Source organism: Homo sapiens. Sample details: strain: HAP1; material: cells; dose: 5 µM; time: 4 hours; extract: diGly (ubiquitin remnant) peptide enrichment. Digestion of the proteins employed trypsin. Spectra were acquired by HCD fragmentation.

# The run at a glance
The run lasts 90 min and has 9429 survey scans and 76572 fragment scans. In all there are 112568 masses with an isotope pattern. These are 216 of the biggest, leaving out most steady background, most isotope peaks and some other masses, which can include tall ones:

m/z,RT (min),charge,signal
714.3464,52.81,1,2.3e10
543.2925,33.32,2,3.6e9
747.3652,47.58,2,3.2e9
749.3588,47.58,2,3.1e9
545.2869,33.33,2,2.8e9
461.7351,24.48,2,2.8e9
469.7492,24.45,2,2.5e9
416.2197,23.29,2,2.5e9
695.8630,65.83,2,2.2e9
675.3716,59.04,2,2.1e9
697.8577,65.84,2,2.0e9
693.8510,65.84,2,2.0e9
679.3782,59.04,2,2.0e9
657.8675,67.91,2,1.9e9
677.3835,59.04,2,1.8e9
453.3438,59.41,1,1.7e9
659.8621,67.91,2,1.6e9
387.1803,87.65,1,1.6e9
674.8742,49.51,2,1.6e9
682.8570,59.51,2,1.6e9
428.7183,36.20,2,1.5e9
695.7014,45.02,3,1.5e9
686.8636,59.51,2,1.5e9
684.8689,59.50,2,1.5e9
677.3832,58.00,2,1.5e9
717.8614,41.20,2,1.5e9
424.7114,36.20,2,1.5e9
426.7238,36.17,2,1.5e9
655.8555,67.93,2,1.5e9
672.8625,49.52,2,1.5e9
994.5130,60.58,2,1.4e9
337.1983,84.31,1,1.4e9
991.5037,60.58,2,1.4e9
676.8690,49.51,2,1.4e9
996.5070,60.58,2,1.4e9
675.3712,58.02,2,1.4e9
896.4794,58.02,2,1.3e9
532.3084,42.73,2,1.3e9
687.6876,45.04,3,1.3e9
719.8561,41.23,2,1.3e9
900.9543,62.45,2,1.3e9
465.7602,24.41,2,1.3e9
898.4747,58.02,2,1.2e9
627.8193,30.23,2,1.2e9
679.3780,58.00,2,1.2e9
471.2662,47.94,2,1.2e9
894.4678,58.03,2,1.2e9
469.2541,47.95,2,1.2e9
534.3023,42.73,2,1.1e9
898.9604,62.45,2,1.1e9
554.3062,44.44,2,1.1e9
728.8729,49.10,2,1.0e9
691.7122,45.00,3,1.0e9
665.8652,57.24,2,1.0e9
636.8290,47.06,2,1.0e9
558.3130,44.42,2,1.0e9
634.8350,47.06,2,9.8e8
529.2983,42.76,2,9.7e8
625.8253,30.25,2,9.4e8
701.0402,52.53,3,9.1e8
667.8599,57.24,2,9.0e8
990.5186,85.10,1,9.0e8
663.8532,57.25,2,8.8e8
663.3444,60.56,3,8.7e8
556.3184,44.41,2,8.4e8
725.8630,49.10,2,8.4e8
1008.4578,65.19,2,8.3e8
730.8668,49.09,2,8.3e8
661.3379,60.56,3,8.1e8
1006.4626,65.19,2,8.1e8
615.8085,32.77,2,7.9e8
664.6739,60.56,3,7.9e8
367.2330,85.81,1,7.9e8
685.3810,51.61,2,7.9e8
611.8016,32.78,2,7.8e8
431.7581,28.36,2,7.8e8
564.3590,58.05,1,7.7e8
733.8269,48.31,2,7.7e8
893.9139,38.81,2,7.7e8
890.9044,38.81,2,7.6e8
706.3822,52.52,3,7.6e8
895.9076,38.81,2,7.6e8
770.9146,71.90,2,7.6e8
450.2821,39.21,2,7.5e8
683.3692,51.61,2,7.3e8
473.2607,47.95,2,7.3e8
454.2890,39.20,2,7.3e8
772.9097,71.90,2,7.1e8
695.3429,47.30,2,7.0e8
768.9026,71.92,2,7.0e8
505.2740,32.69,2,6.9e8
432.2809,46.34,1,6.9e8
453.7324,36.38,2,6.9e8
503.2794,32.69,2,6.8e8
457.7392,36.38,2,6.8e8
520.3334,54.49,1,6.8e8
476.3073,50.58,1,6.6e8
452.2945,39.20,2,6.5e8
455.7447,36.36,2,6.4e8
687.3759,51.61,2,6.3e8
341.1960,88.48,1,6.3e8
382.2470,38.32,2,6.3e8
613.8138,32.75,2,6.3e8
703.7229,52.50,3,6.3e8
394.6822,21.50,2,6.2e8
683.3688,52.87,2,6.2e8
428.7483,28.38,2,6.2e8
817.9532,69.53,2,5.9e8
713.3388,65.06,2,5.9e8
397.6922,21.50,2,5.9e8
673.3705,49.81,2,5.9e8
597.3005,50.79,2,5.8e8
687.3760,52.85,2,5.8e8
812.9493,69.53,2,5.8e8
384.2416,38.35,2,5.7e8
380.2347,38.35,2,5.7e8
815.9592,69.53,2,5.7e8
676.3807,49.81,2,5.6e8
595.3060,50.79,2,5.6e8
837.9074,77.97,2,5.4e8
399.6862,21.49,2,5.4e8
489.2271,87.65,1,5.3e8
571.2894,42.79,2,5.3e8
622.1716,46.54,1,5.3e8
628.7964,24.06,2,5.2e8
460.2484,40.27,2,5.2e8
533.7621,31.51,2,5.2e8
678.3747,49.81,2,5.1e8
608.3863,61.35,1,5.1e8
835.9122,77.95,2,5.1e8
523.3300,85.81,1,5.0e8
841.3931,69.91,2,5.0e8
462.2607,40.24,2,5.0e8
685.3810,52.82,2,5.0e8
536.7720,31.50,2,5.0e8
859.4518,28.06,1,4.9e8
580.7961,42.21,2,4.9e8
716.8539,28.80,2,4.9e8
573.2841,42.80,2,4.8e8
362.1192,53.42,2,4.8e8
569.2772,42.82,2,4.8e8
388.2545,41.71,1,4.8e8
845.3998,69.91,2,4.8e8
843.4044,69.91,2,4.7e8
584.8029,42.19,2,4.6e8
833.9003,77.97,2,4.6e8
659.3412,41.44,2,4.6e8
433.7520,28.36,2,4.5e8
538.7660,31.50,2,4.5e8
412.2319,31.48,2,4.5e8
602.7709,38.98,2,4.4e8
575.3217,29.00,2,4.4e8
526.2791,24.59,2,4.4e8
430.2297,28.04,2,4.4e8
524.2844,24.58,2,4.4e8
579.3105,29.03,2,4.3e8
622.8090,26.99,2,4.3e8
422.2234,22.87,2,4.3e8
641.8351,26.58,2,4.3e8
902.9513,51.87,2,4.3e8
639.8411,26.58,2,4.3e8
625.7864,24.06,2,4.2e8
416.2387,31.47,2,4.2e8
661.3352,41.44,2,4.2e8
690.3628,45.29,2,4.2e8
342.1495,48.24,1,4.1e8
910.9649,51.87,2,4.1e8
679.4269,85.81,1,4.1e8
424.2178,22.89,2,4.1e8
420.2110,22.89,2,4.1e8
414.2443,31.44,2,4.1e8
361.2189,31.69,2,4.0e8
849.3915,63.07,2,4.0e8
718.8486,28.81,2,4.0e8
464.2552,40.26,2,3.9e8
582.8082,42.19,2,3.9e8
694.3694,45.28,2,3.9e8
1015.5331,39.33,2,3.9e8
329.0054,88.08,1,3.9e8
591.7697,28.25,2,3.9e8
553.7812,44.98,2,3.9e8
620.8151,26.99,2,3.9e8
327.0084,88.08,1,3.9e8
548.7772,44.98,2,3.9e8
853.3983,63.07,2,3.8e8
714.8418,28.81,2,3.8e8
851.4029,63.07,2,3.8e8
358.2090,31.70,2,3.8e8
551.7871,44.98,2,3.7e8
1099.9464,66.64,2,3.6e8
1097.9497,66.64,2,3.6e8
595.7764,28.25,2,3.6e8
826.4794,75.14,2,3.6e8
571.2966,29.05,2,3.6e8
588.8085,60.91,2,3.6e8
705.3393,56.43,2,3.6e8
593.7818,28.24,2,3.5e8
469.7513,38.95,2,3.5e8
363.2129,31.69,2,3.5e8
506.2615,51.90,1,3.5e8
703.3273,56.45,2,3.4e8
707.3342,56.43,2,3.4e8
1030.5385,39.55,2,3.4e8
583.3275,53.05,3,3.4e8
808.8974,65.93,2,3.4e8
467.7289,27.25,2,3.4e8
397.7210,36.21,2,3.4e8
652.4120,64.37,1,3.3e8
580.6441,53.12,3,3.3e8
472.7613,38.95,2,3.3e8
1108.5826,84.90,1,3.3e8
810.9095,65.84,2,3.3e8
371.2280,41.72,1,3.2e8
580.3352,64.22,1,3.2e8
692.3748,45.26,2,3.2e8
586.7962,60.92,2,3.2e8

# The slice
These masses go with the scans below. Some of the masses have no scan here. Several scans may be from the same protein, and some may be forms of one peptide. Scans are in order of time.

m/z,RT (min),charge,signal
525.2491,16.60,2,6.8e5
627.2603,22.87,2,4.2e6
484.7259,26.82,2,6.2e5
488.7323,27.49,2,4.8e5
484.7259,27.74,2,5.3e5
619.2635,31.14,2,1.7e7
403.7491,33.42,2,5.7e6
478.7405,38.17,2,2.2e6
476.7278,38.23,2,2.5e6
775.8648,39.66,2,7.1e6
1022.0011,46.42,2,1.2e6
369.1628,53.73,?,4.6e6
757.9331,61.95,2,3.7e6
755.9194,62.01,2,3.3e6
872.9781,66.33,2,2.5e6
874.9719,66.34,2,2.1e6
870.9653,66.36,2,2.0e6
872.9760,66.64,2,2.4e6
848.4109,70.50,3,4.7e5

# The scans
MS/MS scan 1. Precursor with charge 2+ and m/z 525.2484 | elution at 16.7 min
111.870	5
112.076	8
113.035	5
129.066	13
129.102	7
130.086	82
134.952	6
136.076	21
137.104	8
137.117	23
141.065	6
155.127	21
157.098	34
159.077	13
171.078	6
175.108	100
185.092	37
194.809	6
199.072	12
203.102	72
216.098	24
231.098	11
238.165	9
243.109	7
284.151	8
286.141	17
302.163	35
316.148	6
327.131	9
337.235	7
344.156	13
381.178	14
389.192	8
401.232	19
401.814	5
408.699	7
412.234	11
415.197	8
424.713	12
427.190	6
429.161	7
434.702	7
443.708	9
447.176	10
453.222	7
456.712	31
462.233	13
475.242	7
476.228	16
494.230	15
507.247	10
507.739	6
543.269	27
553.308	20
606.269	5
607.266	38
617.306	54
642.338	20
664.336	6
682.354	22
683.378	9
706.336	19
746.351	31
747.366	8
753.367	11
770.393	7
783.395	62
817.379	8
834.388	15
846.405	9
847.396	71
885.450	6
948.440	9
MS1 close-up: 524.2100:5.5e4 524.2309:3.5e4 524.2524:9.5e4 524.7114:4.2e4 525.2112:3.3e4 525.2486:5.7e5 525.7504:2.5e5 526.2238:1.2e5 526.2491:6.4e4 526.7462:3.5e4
Fragment ions: 155.127 is y1 +K[Label:13C(6)15N(2)] | 302.163 is y2 +M[Oxidation] | 389.192 is y3 +S | 476.228 is y4 +S | 607.266 is y5 +M | 706.336 is y6 +V | 834.388 is y7 +Q | 948.440 is y8 +N | 216.098 is b2 +TN | 344.156 is b3 +Q | 137.117 is y1-H2O | 238.165 is y2-CH4SO | 284.151 is y2-H2O | 543.269 is y5-CH4SO | 642.338 is y6-CH4SO | 770.393 is y7-CH4SO | 408.699 is y7-H2O^2+ | 199.072 is b2-NH3 | 327.131 is b3-NH3
Best match: TNQVMSSM[Oxidation]K[Label:13C(6)15N(2)], very strong, 99%

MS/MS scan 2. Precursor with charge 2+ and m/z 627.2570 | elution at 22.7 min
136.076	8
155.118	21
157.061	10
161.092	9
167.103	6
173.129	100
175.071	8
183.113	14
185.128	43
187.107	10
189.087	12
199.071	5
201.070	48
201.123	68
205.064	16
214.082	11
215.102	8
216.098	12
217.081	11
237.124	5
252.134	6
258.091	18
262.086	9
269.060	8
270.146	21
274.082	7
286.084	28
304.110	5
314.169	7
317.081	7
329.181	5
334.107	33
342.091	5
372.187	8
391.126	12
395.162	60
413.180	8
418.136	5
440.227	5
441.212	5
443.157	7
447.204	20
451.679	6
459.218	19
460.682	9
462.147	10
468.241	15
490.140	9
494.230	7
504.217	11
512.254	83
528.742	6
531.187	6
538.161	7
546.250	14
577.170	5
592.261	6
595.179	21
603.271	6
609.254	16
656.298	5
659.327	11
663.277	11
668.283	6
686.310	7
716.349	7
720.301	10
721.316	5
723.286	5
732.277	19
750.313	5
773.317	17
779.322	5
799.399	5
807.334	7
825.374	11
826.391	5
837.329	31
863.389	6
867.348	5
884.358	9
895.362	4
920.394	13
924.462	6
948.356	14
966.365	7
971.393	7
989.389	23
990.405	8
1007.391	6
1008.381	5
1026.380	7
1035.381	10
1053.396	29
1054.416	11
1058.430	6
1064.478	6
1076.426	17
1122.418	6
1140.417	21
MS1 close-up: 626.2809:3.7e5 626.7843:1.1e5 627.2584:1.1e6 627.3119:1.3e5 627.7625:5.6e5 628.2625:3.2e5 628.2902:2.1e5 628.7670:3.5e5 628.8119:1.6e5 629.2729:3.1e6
Fragment ions: 334.107 is y2 +C[+125.0477]S | 391.126 is y3 +G | 538.161 is y4 +M[+15.9949] | 595.179 is y5 +G | 837.329 is y6 +K[+114.0429] | 966.365 is y7 +E | 1053.396 is y8 +S | 1140.417 is y9 +S | 201.123 is b2 +LS | 659.327 is b5 +SEK[+114.0429] | 716.349 is b6 +G | 863.389 is b7 +M[+15.9949] | 531.187 is y5-CH4SO | 577.170 is y5-H2O | 773.317 is y6-CH4SO | 948.356 is y7-H2O | 989.389 is y8-CH4SO | 1035.381 is y8-H2O | 1076.426 is y9-CH4SO | 1122.418 is y9-H2O | 183.113 is b2-H2O | 270.146 is b3-H2O | 173.129 is a2 | 262.086 is int(GM[+15.9949]G) | 459.218 is int(SEK[+114.0429]) | 490.140 is int(GM[+15.9949]GC[+125.0477]) | 504.217 is int(K[+114.0429]GM[+15.9949]G) | 546.250 is int(SSEK[+114.0429])
Best match: LSSEK[+114.0429]GM[+15.9949]GC[+125.0477]S, strong, 90%

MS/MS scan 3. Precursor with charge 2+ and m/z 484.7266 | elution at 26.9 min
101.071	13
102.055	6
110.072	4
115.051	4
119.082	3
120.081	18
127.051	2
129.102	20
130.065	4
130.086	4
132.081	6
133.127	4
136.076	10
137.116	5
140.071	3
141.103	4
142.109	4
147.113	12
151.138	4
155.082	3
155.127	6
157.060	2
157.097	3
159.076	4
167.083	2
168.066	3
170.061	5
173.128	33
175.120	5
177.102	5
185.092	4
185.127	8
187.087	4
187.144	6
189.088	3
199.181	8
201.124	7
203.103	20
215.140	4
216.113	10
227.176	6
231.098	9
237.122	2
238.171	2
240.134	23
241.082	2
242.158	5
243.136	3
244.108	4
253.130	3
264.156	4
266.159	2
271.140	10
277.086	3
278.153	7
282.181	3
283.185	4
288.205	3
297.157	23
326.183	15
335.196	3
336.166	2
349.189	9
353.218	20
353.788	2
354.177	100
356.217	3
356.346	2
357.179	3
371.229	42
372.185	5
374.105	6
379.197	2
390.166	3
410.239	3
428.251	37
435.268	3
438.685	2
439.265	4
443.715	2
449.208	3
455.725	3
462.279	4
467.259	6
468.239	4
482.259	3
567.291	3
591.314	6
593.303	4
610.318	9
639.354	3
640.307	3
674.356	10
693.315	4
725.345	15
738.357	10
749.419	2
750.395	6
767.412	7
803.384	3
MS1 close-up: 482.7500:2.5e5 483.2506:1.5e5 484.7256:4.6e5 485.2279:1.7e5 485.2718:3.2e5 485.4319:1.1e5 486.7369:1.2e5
Fragment ions: 147.113 is y1 +K | 278.153 is y2 +M | 349.189 is y3 +A | 462.279 is y4 +I | 591.314 is y5 +E | 738.357 is y6 +M[Oxidation] | 231.098 is b2 +TE | 129.102 is y1-H2O | 130.086 is y1-NH3 | 674.356 is y6-CH4SO | 203.103 is a2 | 102.055 is imm(E)
Best match: TEM[Oxidation]EIAMK, strong, 90%

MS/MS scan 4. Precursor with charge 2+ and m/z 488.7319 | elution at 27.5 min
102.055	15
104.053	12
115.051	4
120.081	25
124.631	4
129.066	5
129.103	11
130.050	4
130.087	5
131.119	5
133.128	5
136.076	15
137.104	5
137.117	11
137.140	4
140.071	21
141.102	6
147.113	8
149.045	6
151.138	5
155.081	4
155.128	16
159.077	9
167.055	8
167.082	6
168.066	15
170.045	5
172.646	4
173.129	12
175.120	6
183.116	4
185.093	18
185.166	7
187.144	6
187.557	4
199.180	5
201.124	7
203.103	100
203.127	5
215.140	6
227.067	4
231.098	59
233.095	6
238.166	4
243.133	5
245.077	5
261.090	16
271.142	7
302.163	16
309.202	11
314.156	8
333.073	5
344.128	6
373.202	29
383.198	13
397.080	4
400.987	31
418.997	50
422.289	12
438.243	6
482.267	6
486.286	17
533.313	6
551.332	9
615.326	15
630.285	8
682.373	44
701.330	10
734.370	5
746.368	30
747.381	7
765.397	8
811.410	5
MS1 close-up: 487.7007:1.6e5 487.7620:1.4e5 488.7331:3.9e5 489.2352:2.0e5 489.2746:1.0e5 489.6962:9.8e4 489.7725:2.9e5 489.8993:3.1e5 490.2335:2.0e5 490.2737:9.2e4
Against scan 3, this peptide measures about 8.01 Da heavier. Recurring here: that scan's b2. Shifted by that mass: that scan's y1 to 155.128, y6 to 746.368.
Fragment ions: 155.128 is y1 +K[Label:13C(6)15N(2)] | 302.163 is y2 +M[Oxidation] | 373.202 is y3 +A | 486.286 is y4 +I | 615.326 is y5 +E | 746.368 is y6 +M | 231.098 is b2 +TE | 137.117 is y1-H2O | 238.166 is y2-CH4SO | 309.202 is y3-CH4SO | 422.289 is y4-CH4SO | 551.332 is y5-CH4SO | 682.373 is y6-CH4SO | 811.410 is y7-CH4SO | 344.128 is b3-H2O | 203.103 is a2 | 102.055 is imm(E) | 104.053 is imm(M)
Best match: TEMEIAM[Oxidation]K[Label:13C(6)15N(2)], very strong, 99%

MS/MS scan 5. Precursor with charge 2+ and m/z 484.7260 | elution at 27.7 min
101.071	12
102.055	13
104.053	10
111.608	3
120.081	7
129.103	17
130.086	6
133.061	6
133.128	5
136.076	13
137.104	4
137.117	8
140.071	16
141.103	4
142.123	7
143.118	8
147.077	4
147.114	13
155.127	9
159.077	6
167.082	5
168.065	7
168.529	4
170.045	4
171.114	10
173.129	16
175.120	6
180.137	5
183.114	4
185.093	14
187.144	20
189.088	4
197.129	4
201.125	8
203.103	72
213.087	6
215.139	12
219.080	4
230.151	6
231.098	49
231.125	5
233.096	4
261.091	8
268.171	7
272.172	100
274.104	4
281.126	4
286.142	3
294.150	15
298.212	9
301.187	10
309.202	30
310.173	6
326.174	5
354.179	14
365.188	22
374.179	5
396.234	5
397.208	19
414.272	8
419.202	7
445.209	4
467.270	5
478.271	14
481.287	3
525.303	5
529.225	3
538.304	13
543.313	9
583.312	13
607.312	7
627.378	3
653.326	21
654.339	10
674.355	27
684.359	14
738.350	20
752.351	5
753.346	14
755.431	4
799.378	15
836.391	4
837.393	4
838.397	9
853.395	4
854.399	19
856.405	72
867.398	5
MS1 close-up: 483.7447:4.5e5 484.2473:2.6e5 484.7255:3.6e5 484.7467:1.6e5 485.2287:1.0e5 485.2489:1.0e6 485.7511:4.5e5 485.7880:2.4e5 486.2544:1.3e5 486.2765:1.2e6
Same precursor as scan 3. A modification may sit on another residue here, which would move the fragments between the two sites. Shared peaks include that scan's b2, y1 and y6.
Fragment ions: 147.114 is y1 +K | 294.150 is y2 +M[Oxidation] | 365.188 is y3 +A | 478.271 is y4 +I | 607.312 is y5 +E | 738.350 is y6 +M | 867.398 is y7 +E | 231.098 is b2 +TE | 129.103 is y1-H2O | 130.086 is y1-NH3 | 230.151 is y2-CH4SO | 301.187 is y3-CH4SO | 414.272 is y4-CH4SO | 231.125 is y4-NH3^2+ | 543.313 is y5-CH4SO | 674.355 is y6-CH4SO | 213.087 is b2-H2O | 203.103 is a2 | 374.179 is int(MEI) | 102.055 is imm(E) | 104.053 is imm(M)
Best match: TEMEIAM[Oxidation]K, very strong, 99%

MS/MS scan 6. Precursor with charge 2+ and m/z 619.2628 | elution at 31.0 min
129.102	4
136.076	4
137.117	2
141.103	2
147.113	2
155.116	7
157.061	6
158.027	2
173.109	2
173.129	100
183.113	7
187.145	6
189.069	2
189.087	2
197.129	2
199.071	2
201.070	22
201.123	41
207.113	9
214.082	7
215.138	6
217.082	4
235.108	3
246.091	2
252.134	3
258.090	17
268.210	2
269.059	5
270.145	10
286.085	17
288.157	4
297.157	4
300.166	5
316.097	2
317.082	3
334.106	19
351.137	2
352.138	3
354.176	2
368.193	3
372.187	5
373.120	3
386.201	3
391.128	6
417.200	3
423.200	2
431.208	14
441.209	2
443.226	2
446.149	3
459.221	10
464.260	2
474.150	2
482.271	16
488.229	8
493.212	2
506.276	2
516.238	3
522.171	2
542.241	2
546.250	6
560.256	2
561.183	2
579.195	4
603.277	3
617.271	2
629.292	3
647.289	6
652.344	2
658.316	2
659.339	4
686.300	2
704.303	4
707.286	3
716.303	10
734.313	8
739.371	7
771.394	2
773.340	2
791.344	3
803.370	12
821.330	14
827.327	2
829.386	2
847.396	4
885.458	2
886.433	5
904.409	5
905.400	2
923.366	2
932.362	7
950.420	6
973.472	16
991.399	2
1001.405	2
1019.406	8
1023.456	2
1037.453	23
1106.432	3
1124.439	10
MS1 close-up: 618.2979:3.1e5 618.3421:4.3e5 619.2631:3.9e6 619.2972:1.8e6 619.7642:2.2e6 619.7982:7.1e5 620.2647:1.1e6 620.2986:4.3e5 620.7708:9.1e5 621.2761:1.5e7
Against scan 2, this peptide measures about 15.99 Da lighter. Recurring here: scan 2's b2, b5, y2 and y3. Shifted by that mass: that scan's b7 to 847.396, y4 to 522.171, y5 to 579.195, y6 to 821.330, y9 to 1124.439.
Fragment ions: 334.106 is y2 +C[+125.0477]S | 391.128 is y3 +G | 522.171 is y4 +M | 579.195 is y5 +G | 821.330 is y6 +K[+114.0429] | 1124.439 is y9 +SSE | 201.123 is b2 +LS | 288.157 is b3 +S | 417.200 is b4 +E | 659.339 is b5 +K[+114.0429] | 847.396 is b7 +GM | 904.409 is b8 +G | 316.097 is y2-H2O | 373.120 is y3-H2O | 561.183 is y5-H2O | 932.362 is y7-H2O | 1019.406 is y8-H2O | 1106.432 is y9-H2O | 183.113 is b2-H2O | 270.145 is b3-H2O | 829.386 is b7-H2O | 173.129 is a2 | 189.069 is int(GM) | 189.087 is int(SE-CO) | 199.071 is int(SE-H2O) | 217.082 is int(SE) | 246.091 is int(GMG) | 258.090 is int(GC[+125.0477]-CO) | 286.085 is int(GC[+125.0477]) | 300.166 is int(K[+114.0429]G) | 354.176 is int(EK[+114.0429]-H2O) | 372.187 is int(EK[+114.0429]) | 431.208 is int(K[+114.0429]GM) | 441.209 is int(SEK[+114.0429]-H2O) | 459.221 is int(SEK[+114.0429]) | 474.150 is int(GMGC[+125.0477]) | 488.229 is int(K[+114.0429]GMG) | 546.250 is int(SSEK[+114.0429])
Best match: LSSEK[+114.0429]GMGC[+125.0477]S, strong, 90%

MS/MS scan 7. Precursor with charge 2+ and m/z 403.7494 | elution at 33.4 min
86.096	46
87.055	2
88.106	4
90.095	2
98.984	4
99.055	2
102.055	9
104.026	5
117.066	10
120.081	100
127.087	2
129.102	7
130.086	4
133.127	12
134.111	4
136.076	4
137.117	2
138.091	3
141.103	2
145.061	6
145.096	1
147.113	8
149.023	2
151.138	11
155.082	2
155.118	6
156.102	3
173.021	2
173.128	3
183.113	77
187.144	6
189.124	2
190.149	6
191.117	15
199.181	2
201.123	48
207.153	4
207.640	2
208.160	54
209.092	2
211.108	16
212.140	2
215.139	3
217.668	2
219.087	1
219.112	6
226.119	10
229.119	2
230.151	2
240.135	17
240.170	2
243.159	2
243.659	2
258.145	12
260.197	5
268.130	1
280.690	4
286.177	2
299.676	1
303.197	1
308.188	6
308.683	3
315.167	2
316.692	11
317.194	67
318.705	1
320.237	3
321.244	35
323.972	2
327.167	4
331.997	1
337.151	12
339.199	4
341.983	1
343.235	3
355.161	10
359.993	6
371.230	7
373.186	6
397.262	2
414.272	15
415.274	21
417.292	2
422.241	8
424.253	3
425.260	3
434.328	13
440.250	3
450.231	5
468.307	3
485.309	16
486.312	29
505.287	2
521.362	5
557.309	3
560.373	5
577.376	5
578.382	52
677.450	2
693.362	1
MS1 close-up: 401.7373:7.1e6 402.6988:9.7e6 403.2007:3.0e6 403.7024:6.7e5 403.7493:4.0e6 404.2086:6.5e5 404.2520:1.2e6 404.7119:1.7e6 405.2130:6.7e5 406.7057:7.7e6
Fragment ions: 151.138 is y1 +K[Label:2H(4)] | 208.160 is y2 +G | 321.244 is y3 +I | 434.328 is y4 +I | 217.668 is y4^2+ | 521.362 is y5 +S | 578.382 is y6 +G | 677.450 is y7 +V | 229.119 is b2 +EV | 133.127 is y1-H2O | 134.111 is y1-NH3 | 190.149 is y2-H2O | 560.373 is y6-H2O | 280.690 is y6-H2O^2+ | 211.108 is b2-H2O | 268.130 is b3-H2O | 355.161 is b4-H2O | 102.055 is a1 | 201.123 is a2 | 258.145 is a3 | 371.230 is int(GSII) | 86.096 is imm(L/I)
Best match: EVGSIIGK[Label:2H(4)], very strong, 99%

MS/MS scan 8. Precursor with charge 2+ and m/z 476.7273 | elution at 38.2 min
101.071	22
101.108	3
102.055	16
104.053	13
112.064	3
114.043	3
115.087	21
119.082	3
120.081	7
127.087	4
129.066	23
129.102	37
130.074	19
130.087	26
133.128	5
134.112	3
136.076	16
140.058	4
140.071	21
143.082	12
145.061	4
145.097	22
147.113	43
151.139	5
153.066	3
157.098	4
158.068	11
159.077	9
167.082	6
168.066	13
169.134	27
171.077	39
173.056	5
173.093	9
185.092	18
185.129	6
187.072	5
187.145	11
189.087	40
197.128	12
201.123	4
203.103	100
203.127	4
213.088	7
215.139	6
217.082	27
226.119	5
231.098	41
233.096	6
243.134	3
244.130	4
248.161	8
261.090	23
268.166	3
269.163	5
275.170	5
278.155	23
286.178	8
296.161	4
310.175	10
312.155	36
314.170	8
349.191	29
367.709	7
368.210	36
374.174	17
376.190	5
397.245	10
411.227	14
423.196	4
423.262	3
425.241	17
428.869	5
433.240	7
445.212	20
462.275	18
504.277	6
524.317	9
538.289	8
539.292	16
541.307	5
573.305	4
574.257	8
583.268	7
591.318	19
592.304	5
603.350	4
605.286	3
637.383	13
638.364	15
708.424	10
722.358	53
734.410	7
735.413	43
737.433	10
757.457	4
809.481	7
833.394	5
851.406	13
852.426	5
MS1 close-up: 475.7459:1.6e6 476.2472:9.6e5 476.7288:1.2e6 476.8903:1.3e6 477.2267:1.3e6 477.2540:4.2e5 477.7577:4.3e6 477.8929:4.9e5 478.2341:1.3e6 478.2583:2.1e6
Compared with scan 5, the neutral mass is about 16.00 Da lighter. Shared peaks include that scan's b2 and y1. Shifted by that mass: that scan's y2 to 278.155, y3 to 349.191, y4 to 462.275, y5 to 591.318, y6 to 722.358.
Fragment ions: 147.113 is y1 +K | 278.155 is y2 +M | 349.191 is y3 +A | 462.275 is y4 +I | 591.318 is y5 +E | 296.161 is y5^2+ | 722.358 is y6 +M | 851.406 is y7 +E | 231.098 is b2 +TE | 129.102 is y1-H2O | 130.087 is y1-NH3 | 573.305 is y5-H2O | 833.394 is y7-H2O | 213.088 is b2-H2O | 203.103 is a2 | 314.170 is int(EIA) | 374.174 is int(MEI) | 445.212 is int(MEIA) | 101.108 is imm(K) | 102.055 is imm(E) | 104.053 is imm(M)
Best match: TEMEIAMK, very strong, 99%

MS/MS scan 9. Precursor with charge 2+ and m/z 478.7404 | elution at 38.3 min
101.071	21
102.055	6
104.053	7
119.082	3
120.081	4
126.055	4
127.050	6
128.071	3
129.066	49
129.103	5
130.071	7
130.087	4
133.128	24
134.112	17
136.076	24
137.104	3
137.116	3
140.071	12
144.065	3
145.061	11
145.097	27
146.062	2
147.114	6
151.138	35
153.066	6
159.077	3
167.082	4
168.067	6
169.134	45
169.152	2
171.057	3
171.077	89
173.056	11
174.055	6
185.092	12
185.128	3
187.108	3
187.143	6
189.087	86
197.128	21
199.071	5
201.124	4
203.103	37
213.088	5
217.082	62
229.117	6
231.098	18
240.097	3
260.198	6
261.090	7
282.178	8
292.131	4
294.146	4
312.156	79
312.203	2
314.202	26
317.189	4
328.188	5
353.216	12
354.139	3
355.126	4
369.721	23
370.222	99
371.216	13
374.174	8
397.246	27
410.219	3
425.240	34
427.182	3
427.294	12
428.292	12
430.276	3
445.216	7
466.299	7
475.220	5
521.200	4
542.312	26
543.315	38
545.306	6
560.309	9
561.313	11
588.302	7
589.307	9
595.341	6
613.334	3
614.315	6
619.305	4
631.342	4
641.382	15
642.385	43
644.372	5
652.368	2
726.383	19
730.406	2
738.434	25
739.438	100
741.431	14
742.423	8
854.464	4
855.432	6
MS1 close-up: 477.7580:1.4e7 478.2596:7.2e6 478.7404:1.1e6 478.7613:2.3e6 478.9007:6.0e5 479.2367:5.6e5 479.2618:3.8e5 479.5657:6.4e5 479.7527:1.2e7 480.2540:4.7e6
Relative to scan 8, this peptide measures about 4.03 Da heavier. The peaks in common include that scan's b2. Moved by the same mass: that scan's y1 to 151.138, y2 to 282.178, y3 to 353.216, y4 to 466.299, y5 to 595.341.
Fragment ions: 151.138 is y1 +K[Label:2H(4)] | 282.178 is y2 +M | 353.216 is y3 +A | 466.299 is y4 +I | 595.341 is y5 +E | 726.383 is y6 +M | 855.432 is y7 +E | 231.098 is b2 +TE | 133.128 is y1-H2O | 134.112 is y1-NH3 | 213.088 is b2-H2O | 203.103 is a2 | 102.055 is imm(E) | 104.053 is imm(M)
Best match: TEMEIAMK[Label:2H(4)], strong, 90%

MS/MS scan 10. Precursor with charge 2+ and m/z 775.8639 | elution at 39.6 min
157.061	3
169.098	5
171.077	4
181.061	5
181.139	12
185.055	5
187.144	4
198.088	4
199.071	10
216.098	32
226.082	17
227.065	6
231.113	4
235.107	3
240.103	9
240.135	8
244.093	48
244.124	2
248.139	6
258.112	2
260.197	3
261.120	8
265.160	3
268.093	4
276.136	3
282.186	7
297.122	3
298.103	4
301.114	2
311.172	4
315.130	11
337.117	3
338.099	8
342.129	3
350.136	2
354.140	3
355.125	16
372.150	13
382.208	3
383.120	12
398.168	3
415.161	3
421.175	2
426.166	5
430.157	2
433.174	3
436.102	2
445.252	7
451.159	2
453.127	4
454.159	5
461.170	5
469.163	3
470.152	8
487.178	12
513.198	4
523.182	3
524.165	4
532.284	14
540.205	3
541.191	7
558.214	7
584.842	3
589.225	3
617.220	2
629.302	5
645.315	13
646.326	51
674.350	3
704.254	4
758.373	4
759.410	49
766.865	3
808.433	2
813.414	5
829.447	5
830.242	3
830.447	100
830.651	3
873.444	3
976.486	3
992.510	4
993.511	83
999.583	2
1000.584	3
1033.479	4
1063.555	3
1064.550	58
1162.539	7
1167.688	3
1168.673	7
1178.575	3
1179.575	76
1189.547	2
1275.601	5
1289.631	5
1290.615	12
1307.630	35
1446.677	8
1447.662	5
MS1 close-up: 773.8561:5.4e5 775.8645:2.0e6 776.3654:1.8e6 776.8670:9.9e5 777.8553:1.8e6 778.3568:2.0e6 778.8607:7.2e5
Fragment ions: none
Best match: no reliable match

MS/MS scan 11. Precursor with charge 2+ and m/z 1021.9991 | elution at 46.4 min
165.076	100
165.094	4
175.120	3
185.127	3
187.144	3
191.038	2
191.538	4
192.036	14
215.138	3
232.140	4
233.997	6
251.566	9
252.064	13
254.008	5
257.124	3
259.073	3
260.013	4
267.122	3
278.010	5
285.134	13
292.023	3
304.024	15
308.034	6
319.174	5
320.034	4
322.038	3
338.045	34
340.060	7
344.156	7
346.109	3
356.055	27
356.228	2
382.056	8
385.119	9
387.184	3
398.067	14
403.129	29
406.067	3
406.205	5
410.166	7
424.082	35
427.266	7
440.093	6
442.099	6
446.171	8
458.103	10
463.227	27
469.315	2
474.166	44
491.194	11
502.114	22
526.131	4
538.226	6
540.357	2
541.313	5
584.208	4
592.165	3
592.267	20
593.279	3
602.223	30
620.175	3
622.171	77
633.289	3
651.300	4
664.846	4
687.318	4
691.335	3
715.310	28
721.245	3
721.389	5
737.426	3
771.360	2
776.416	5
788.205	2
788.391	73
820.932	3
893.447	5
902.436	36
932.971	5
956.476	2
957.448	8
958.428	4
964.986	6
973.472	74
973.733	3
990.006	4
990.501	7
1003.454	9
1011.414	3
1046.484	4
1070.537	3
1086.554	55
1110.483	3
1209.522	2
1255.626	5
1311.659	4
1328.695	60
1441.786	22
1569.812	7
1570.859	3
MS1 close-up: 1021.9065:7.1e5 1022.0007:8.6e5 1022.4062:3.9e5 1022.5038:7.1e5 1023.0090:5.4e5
Fragment ions: 175.120 is y1 +R | 232.140 is y2 +G | 319.174 is y3 +S | 406.205 is y4 +S | 463.227 is y5 +G | 592.267 is y6 +E | 691.335 is y7 +V | 788.391 is y8 +P | 902.436 is y9 +N | 973.472 is y10 +A | 1086.554 is y11 +I | 1328.695 is y12 +K[GG] | 664.846 is y12^2+ | 1441.786 is y13 +I | 721.389 is y13^2+ | 1569.812 is y14 +Q | 820.932 is y15^2+ +A | 259.073 is b2 +[Gln->pyro-Glu]-QM[Oxidation] | 346.109 is b3 +S | 403.129 is b4 +G | 474.166 is b5 +A | 602.223 is b6 +Q | 715.310 is b7 +I | 957.448 is b8 +K[GG] | 1070.537 is b9 +I | 1255.626 is b11 +AN | 771.360 is y8-NH3 | 1311.659 is y12-NH3 | 776.416 is y14-H2O^2+ | 385.119 is b4-H2O | 410.166 is b5-CH4SO | 538.226 is b6-CH4SO | 584.208 is b6-H2O | 893.447 is b8-CH4SO | 446.171 is a5 | 687.318 is a7 | 990.006 is prec-CH4SO^2+ | 185.127 is int(IA) | 257.124 is int(GAQ) | 344.156 is int(SGAQ) | 356.228 is int(IK[GG]) | 427.266 is int(K[GG]IA) | 469.315 is int(IK[GG]I) | 541.313 is int(K[GG]IAN) | 990.501 is prec-CH4SO^2+ isotope
Best match: [Gln->pyro-Glu]-QM[Oxidation]SGAQIK[GG]IANPVEGSSGR, very strong, 99%

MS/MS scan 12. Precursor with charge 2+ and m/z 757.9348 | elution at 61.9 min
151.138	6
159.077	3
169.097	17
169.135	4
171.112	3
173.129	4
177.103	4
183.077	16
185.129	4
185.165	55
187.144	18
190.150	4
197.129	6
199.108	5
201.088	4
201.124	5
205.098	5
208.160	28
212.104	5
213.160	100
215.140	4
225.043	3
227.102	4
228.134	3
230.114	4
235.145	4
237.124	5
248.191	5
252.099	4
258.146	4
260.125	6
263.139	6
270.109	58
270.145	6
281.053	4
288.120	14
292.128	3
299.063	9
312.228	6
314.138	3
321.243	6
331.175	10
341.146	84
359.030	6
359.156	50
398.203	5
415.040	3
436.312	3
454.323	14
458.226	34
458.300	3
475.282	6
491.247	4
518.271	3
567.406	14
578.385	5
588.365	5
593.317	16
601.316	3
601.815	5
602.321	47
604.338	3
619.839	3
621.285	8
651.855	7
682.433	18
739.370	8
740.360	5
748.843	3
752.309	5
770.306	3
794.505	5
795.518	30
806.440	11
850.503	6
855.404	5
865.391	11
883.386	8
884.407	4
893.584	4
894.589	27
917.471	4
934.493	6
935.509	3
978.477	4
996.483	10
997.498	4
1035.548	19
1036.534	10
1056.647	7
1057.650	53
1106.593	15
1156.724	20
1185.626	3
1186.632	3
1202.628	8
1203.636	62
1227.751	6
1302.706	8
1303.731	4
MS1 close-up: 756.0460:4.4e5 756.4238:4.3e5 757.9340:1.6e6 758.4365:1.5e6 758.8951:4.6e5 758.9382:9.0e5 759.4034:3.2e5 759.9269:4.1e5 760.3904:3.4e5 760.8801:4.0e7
Fragment ions: 151.138 is y1 +K[+4.0251] | 208.160 is y2 +G | 321.243 is y3 +I | 578.385 is y6 +GSL | 806.440 is y7 +C[+125.0477] | 934.493 is y8 +Q | 1035.548 is y9 +T | 518.271 is y9^2+ | 1106.593 is y10 +A | 1203.636 is y11 +P | 602.321 is y11^2+ | 1302.706 is y12 +V | 651.855 is y12^2+ | 213.160 is b2 +LV | 312.228 is b3 +V | 190.150 is y2-H2O | 917.471 is y8-NH3 | 1185.626 is y11-H2O | 593.317 is y11-H2O^2+ | 185.165 is a2 | 258.146 is int(GSL) | 270.145 is int(PAT) | 398.203 is int(PATQ) | 1186.632 is y11-H2O isotope
Best match: LVVPATQC[+125.0477]GSLIGK[+4.0251], strong, 90%

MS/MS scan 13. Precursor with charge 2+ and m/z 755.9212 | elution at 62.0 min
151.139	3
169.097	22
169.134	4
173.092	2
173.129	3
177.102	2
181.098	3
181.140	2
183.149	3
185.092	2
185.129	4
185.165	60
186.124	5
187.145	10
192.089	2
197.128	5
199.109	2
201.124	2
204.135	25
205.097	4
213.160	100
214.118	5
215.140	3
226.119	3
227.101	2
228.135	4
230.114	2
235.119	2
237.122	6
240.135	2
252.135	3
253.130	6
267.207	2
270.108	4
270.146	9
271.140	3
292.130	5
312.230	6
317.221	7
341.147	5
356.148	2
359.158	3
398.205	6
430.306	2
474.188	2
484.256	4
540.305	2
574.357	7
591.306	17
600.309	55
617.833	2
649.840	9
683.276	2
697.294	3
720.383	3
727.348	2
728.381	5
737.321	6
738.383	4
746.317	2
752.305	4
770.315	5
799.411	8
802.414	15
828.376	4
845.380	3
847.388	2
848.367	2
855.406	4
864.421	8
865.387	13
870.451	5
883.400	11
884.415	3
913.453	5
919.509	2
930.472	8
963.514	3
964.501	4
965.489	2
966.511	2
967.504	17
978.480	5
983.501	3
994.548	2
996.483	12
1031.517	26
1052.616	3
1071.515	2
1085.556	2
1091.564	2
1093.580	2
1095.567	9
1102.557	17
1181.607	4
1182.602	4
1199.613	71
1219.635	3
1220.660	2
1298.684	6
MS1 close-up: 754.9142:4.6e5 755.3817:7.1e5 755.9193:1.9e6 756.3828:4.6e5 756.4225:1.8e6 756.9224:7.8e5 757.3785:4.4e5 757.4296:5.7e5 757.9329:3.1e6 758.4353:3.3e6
Against scan 12, the neutral mass is about 4.03 Da lighter. Recurring here: that scan's b2 and b3. Moved by the same mass: scan 12's y2 to 204.135, y3 to 317.221, y6 to 574.357, y7 to 802.414, y8 to 930.472.
Fragment ions: 204.135 is y2 +GK | 317.221 is y3 +I | 430.306 is y4 +L | 574.357 is y6 +GS | 802.414 is y7 +C[+125.0477] | 930.472 is y8 +Q | 1031.517 is y9 +T | 1102.557 is y10 +A | 1199.613 is y11 +P | 600.309 is y11^2+ | 1298.684 is y12 +V | 649.840 is y12^2+ | 213.160 is b2 +LV | 312.230 is b3 +V | 186.124 is y2-H2O | 913.453 is y8-NH3 | 1181.607 is y11-H2O | 591.306 is y11-H2O^2+ | 185.165 is a2 | 169.097 is int(PA) | 169.134 is int(VP-CO) | 173.092 is int(AT) | 173.129 is int(SL-CO) | 197.128 is int(VP) | 201.124 is int(SL) | 230.114 is int(TQ) | 252.135 is int(PAT-H2O) | 270.146 is int(PAT) | 398.205 is int(PATQ) | 1182.602 is y11-H2O isotope
Best match: LVVPATQC[+125.0477]GSLIGK, strong, 90%

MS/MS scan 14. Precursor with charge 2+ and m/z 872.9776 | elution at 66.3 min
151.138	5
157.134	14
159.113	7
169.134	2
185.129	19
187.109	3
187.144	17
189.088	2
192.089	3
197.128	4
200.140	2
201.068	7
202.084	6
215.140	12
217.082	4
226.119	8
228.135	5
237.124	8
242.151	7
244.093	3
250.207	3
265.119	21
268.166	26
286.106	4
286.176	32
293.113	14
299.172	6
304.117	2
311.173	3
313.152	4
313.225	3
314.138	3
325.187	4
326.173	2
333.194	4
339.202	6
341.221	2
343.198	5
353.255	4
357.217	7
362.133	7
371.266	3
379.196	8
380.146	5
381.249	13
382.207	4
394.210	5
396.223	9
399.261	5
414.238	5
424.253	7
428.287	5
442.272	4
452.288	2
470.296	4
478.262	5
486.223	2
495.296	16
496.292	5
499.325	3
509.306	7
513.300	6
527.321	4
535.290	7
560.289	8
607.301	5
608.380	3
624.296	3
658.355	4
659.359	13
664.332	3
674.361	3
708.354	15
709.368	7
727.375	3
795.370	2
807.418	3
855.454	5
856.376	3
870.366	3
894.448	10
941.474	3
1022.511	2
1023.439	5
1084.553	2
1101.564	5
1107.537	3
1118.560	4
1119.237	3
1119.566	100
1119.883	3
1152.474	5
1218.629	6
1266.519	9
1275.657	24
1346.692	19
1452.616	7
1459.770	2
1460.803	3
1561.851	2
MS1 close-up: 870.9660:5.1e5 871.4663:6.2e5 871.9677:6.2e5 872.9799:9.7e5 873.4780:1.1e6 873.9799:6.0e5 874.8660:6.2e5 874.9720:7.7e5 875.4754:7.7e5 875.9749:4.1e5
Fragment ions: 151.138 is y1 +K[+4.0251] | 250.207 is y2 +V | 478.262 is y3 +C[+125.0477] | 607.301 is y4 +E | 708.354 is y5 +T | 807.418 is y6 +V | 894.448 is y7 +S | 1022.511 is y8 +Q | 1119.566 is y9 +P | 560.289 is y9^2+ | 1218.629 is y10 +V | 1275.657 is y11 +G | 1346.692 is y12 +A | 1459.770 is y13 +I | 185.129 is b2 +AI | 286.176 is b3 +T | 399.261 is b4 +I | 470.296 is b5 +A | 527.321 is b6 +G | 1101.564 is y9-H2O | 268.166 is b3-H2O | 381.249 is b4-H2O | 452.288 is b5-H2O | 509.306 is b6-H2O | 608.380 is b7-H2O | 157.134 is a2 | 371.266 is a4 | 499.325 is a6 | 159.113 is int(SV-CO) | 169.134 is int(VP-CO) | 187.109 is int(SV) | 187.144 is int(IT-CO) | 197.128 is int(VP) | 215.140 is int(IT) | 226.119 is int(PQ) | 228.135 is int(AGV) | 242.151 is int(IAG) | 313.152 is int(PQS) | 325.187 is int(VPQ) | 341.221 is int(IAGV) | 343.198 is int(TIAG) | 382.207 is int(GVPQ)
Best match: AITIAGVPQSVTEC[+125.0477]VK[+4.0251], strong, 90%

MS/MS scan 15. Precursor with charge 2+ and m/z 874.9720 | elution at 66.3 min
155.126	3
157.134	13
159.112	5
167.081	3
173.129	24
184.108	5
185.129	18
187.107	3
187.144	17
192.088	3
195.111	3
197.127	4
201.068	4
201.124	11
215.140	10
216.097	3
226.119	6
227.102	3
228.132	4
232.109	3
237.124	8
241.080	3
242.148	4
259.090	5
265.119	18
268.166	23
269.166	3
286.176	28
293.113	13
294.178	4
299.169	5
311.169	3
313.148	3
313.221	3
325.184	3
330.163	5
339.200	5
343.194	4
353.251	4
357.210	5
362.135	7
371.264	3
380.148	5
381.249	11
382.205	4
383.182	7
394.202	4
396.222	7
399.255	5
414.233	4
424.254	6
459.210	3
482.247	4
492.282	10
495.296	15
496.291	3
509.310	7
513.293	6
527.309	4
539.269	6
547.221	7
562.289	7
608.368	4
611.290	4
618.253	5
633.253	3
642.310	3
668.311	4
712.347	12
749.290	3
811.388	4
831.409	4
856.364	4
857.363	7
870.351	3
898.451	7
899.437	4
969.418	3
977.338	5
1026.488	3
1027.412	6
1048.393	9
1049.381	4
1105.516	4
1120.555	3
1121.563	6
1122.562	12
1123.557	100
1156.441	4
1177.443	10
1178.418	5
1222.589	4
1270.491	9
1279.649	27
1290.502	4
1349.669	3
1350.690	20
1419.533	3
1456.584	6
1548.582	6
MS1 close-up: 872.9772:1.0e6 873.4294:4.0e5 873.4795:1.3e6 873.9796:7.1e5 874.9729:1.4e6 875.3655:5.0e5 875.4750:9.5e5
Compared with scan 14, the neutral mass is about 3.99 Da heavier. The peaks in common include that scan's b2, b3, b4 and b6. Shifted by that mass: that scan's y1 to 155.126, y3 to 482.247, y4 to 611.290, y5 to 712.347, y7 to 898.451.
Fragment ions: 155.126 is y1 +K[+8.0142] | 482.247 is y3 +C[+125.0477]V | 611.290 is y4 +E | 712.347 is y5 +T | 898.451 is y7 +SV | 1026.488 is y8 +Q | 1123.557 is y9 +P | 562.289 is y9^2+ | 1279.649 is y11 +GV | 1350.690 is y12 +A | 185.129 is b2 +AI | 286.176 is b3 +T | 399.255 is b4 +I | 527.309 is b6 +AG | 268.166 is b3-H2O | 381.249 is b4-H2O | 509.310 is b6-H2O | 608.368 is b7-H2O | 157.134 is a2 | 371.264 is a4 | 242.148 is int(IAG) | 325.184 is int(VPQ) | 330.163 is int(VTE) | 642.310 is int(PQSVTE)
Best match: AITIAGVPQSVTEC[+125.0477]VK[+8.0142], strong, 90%

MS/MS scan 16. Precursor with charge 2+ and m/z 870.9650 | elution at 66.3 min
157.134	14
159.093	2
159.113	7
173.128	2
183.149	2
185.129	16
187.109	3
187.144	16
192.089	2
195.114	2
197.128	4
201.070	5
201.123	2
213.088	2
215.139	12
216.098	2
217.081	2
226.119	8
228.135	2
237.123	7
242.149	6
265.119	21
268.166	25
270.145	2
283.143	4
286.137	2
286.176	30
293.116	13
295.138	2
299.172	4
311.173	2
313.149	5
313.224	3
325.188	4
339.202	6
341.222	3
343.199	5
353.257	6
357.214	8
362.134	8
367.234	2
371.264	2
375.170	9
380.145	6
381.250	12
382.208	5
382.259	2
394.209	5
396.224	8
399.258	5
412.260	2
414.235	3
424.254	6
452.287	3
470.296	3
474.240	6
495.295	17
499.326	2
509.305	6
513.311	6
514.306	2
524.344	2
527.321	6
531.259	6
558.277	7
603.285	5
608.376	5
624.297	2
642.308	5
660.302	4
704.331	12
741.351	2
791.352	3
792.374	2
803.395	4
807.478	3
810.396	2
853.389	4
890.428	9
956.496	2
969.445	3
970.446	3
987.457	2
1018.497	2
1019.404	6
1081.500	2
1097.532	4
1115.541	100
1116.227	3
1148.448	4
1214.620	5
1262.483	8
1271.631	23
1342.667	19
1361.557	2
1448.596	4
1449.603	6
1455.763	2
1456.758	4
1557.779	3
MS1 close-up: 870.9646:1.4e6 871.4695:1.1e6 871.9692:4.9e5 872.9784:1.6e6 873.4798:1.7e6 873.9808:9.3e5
Relative to scan 14, the neutral mass is about 4.03 Da lighter. Recurring here: that scan's b2, b3, b4, b5 and b6. Moved by the same mass: that scan's y3 to 474.240, y4 to 603.285, y5 to 704.331, y6 to 803.395, y7 to 890.428.
Fragment ions: 474.240 is y3 +C[+125.0477]VK | 603.285 is y4 +E | 704.331 is y5 +T | 803.395 is y6 +V | 890.428 is y7 +S | 1018.497 is y8 +Q | 1115.541 is y9 +P | 558.277 is y9^2+ | 1214.620 is y10 +V | 1271.631 is y11 +G | 1342.667 is y12 +A | 1455.763 is y13 +I | 185.129 is b2 +AI | 286.176 is b3 +T | 399.258 is b4 +I | 470.296 is b5 +A | 527.321 is b6 +G | 1097.532 is y9-H2O | 268.166 is b3-H2O | 381.250 is b4-H2O | 452.287 is b5-H2O | 509.305 is b6-H2O | 608.376 is b7-H2O | 157.134 is a2 | 371.264 is a4 | 499.326 is a6 | 159.113 is int(SV-CO) | 173.128 is int(VT-CO) | 187.109 is int(SV) | 187.144 is int(IT-CO) | 197.128 is int(VP) | 201.123 is int(VT) | 215.139 is int(IT) | 216.098 is int(QS) | 226.119 is int(PQ) | 228.135 is int(AGV) | 242.149 is int(IAG) | 295.138 is int(PQS-H2O) | 313.149 is int(PQS) | 325.188 is int(VPQ) | 343.199 is int(TIAG) | 382.208 is int(GVPQ) | 642.308 is int(PQSVTE)
Best match: AITIAGVPQSVTEC[+125.0477]VK, strong, 90%

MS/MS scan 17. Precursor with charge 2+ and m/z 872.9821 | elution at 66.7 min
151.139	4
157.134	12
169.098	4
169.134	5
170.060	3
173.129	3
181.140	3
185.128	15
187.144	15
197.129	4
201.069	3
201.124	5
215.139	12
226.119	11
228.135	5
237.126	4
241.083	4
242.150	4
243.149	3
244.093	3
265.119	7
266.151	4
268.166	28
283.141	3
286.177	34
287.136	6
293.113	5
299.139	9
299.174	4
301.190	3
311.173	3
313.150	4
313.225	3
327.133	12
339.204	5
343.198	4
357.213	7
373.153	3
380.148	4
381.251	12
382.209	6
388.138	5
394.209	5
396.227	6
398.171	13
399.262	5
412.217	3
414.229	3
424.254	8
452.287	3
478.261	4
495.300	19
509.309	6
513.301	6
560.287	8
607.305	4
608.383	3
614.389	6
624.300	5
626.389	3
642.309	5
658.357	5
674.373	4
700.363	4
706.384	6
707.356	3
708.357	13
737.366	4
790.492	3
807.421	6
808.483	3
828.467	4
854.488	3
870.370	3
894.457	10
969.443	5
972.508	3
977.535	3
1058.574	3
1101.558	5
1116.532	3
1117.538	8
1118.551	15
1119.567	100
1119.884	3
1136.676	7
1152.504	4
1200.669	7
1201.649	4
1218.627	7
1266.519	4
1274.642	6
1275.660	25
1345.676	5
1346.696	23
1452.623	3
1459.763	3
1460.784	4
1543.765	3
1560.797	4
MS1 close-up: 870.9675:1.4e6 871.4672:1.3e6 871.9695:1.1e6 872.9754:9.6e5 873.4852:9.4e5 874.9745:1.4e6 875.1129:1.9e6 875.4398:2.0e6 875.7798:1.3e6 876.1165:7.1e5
Same precursor as scan 14 and at about the same time. Recurring here: that scan's y6, y7, y9, y9^2+, y10, y11, y12 and y13.
Fragment ions: 151.139 is y1 +K[+4.0251] | 478.261 is y3 +C[+125.0477]V | 607.305 is y4 +E | 708.357 is y5 +T | 807.421 is y6 +V | 894.457 is y7 +S | 1119.567 is y9 +PQ | 560.287 is y9^2+ | 1218.627 is y10 +V | 1275.660 is y11 +G | 1346.696 is y12 +A | 1459.763 is y13 +I | 185.128 is b2 +AI | 286.177 is b3 +T | 399.262 is b4 +I | 626.389 is b7 +AGV | 1101.558 is y9-H2O | 268.166 is b3-H2O | 381.251 is b4-H2O | 452.287 is b5-H2O | 509.309 is b6-H2O | 608.383 is b7-H2O | 157.134 is a2 | 169.134 is int(VP-CO) | 173.129 is int(VT-CO) | 187.144 is int(IT-CO) | 197.129 is int(VP) | 201.124 is int(VT) | 215.139 is int(IT) | 226.119 is int(PQ) | 228.135 is int(AGV) | 242.150 is int(IAG) | 313.150 is int(PQS) | 343.198 is int(TIAG) | 382.209 is int(GVPQ) | 412.217 is int(VPQS) | 642.309 is int(PQSVTE)
Best match: AITIAGVPQSVTEC[+125.0477]VK[+4.0251], strong, 90%

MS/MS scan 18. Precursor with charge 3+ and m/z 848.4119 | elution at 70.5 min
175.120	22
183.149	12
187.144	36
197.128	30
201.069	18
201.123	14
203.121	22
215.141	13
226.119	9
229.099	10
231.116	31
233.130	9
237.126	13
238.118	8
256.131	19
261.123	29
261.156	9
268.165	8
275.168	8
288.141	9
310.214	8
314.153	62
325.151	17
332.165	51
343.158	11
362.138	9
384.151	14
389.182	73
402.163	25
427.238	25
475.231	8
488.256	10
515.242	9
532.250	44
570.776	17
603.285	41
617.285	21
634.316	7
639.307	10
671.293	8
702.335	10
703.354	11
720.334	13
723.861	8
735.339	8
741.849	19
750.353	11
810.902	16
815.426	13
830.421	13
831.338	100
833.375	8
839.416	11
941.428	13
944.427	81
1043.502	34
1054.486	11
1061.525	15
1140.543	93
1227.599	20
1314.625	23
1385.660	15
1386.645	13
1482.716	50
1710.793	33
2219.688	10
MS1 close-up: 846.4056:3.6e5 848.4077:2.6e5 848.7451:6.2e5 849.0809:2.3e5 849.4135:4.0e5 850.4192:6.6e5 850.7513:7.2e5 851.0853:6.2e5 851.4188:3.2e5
Fragment ions: 175.120 is y1 +R | 475.231 is y4 +GQD | 238.118 is y4^2+ | 532.250 is y5 +G | 603.285 is y6 +A | 831.338 is y7 +C[+125.0477] | 944.427 is y8 +I | 1043.502 is y9 +V | 1140.543 is y10 +P | 570.776 is y10^2+ | 1227.599 is y11 +S | 1314.625 is y12 +S | 1385.660 is y13 +A | 1482.716 is y14 +P | 741.849 is y14^2+ | 1710.793 is y16 +PM | 231.116 is b2 +VM | 332.165 is b3 +T | 1061.525 is b9 | 314.153 is b3-H2O | 427.238 is b4-H2O | 815.426 is b7-H2O | 1386.645 is b13-NH3 | 203.121 is a2 | 187.144 is int(TI-CO) | 197.128 is int(PV) | 215.141 is int(TI) | 226.119 is int(QP) | 233.130 is int(PY-CO) | 256.131 is int(PAS) | 261.123 is int(PY) | 310.214 is int(PVI) | 389.182 is int(PYQ)
Best match: VMTIPYQPMPASSPVIC[+125.0477]AGGQDR, strong, 90%

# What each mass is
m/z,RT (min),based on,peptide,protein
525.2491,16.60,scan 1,TNQVMSSM[Oxidation]K[Label:13C(6)15N(2)],RUFY1
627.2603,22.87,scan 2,LSSEK[+114.0429]GM[+15.9949]GC[+125.0477]S,PCBP1
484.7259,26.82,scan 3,TEM[Oxidation]EIAMK,RUFY1
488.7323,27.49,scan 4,TEMEIAM[Oxidation]K[Label:13C(6)15N(2)],RUFY1
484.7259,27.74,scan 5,TEMEIAM[Oxidation]K,RUFY1
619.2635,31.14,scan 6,LSSEK[+114.0429]GMGC[+125.0477]S,PCBP1
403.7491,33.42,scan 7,EVGSIIGK[Label:2H(4)],PCBP1 (or a close relative)
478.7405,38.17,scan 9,TEMEIAMK[Label:2H(4)],RUFY1
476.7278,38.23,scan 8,TEMEIAMK,RUFY1
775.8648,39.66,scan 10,unassigned,-
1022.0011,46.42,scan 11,[Gln->pyro-Glu]-QM[Oxidation]SGAQIK[GG]IANPVEGSSGR,PCBP1
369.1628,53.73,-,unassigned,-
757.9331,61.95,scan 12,LVVPATQC[+125.0477]GSLIGK[+4.0251],PCBP1
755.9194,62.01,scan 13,LVVPATQC[+125.0477]GSLIGK,PCBP1
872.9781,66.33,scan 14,AITIAGVPQSVTEC[+125.0477]VK[+4.0251],PCBP1
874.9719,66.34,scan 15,AITIAGVPQSVTEC[+125.0477]VK[+8.0142],PCBP1
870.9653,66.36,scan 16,AITIAGVPQSVTEC[+125.0477]VK,PCBP1
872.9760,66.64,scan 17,AITIAGVPQSVTEC[+125.0477]VK[+4.0251],PCBP1
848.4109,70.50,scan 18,VMTIPYQPMPASSPVIC[+125.0477]AGGQDR,PCBP1

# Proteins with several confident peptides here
- Scans 1, 3, 4, 5, 8 and 9: 2 peptides of RUN and FYVE domain-containing protein 1 (RUFY1, Q96T51). These scans cover residues 429-436 and 491-499 of its 708 residues.
- Scans 2, 6, 7, 11, 12, 13, 14, 15, 16, 17 and 18: 6 peptides of Poly(rC)-binding protein 1 (PCBP1, Q15365). These scans cover residues 24-31, 102-115, 145-160, 178-200, 307-325 and 347-356 of its 356 residues. 1 of the peptides could also come from a close relative.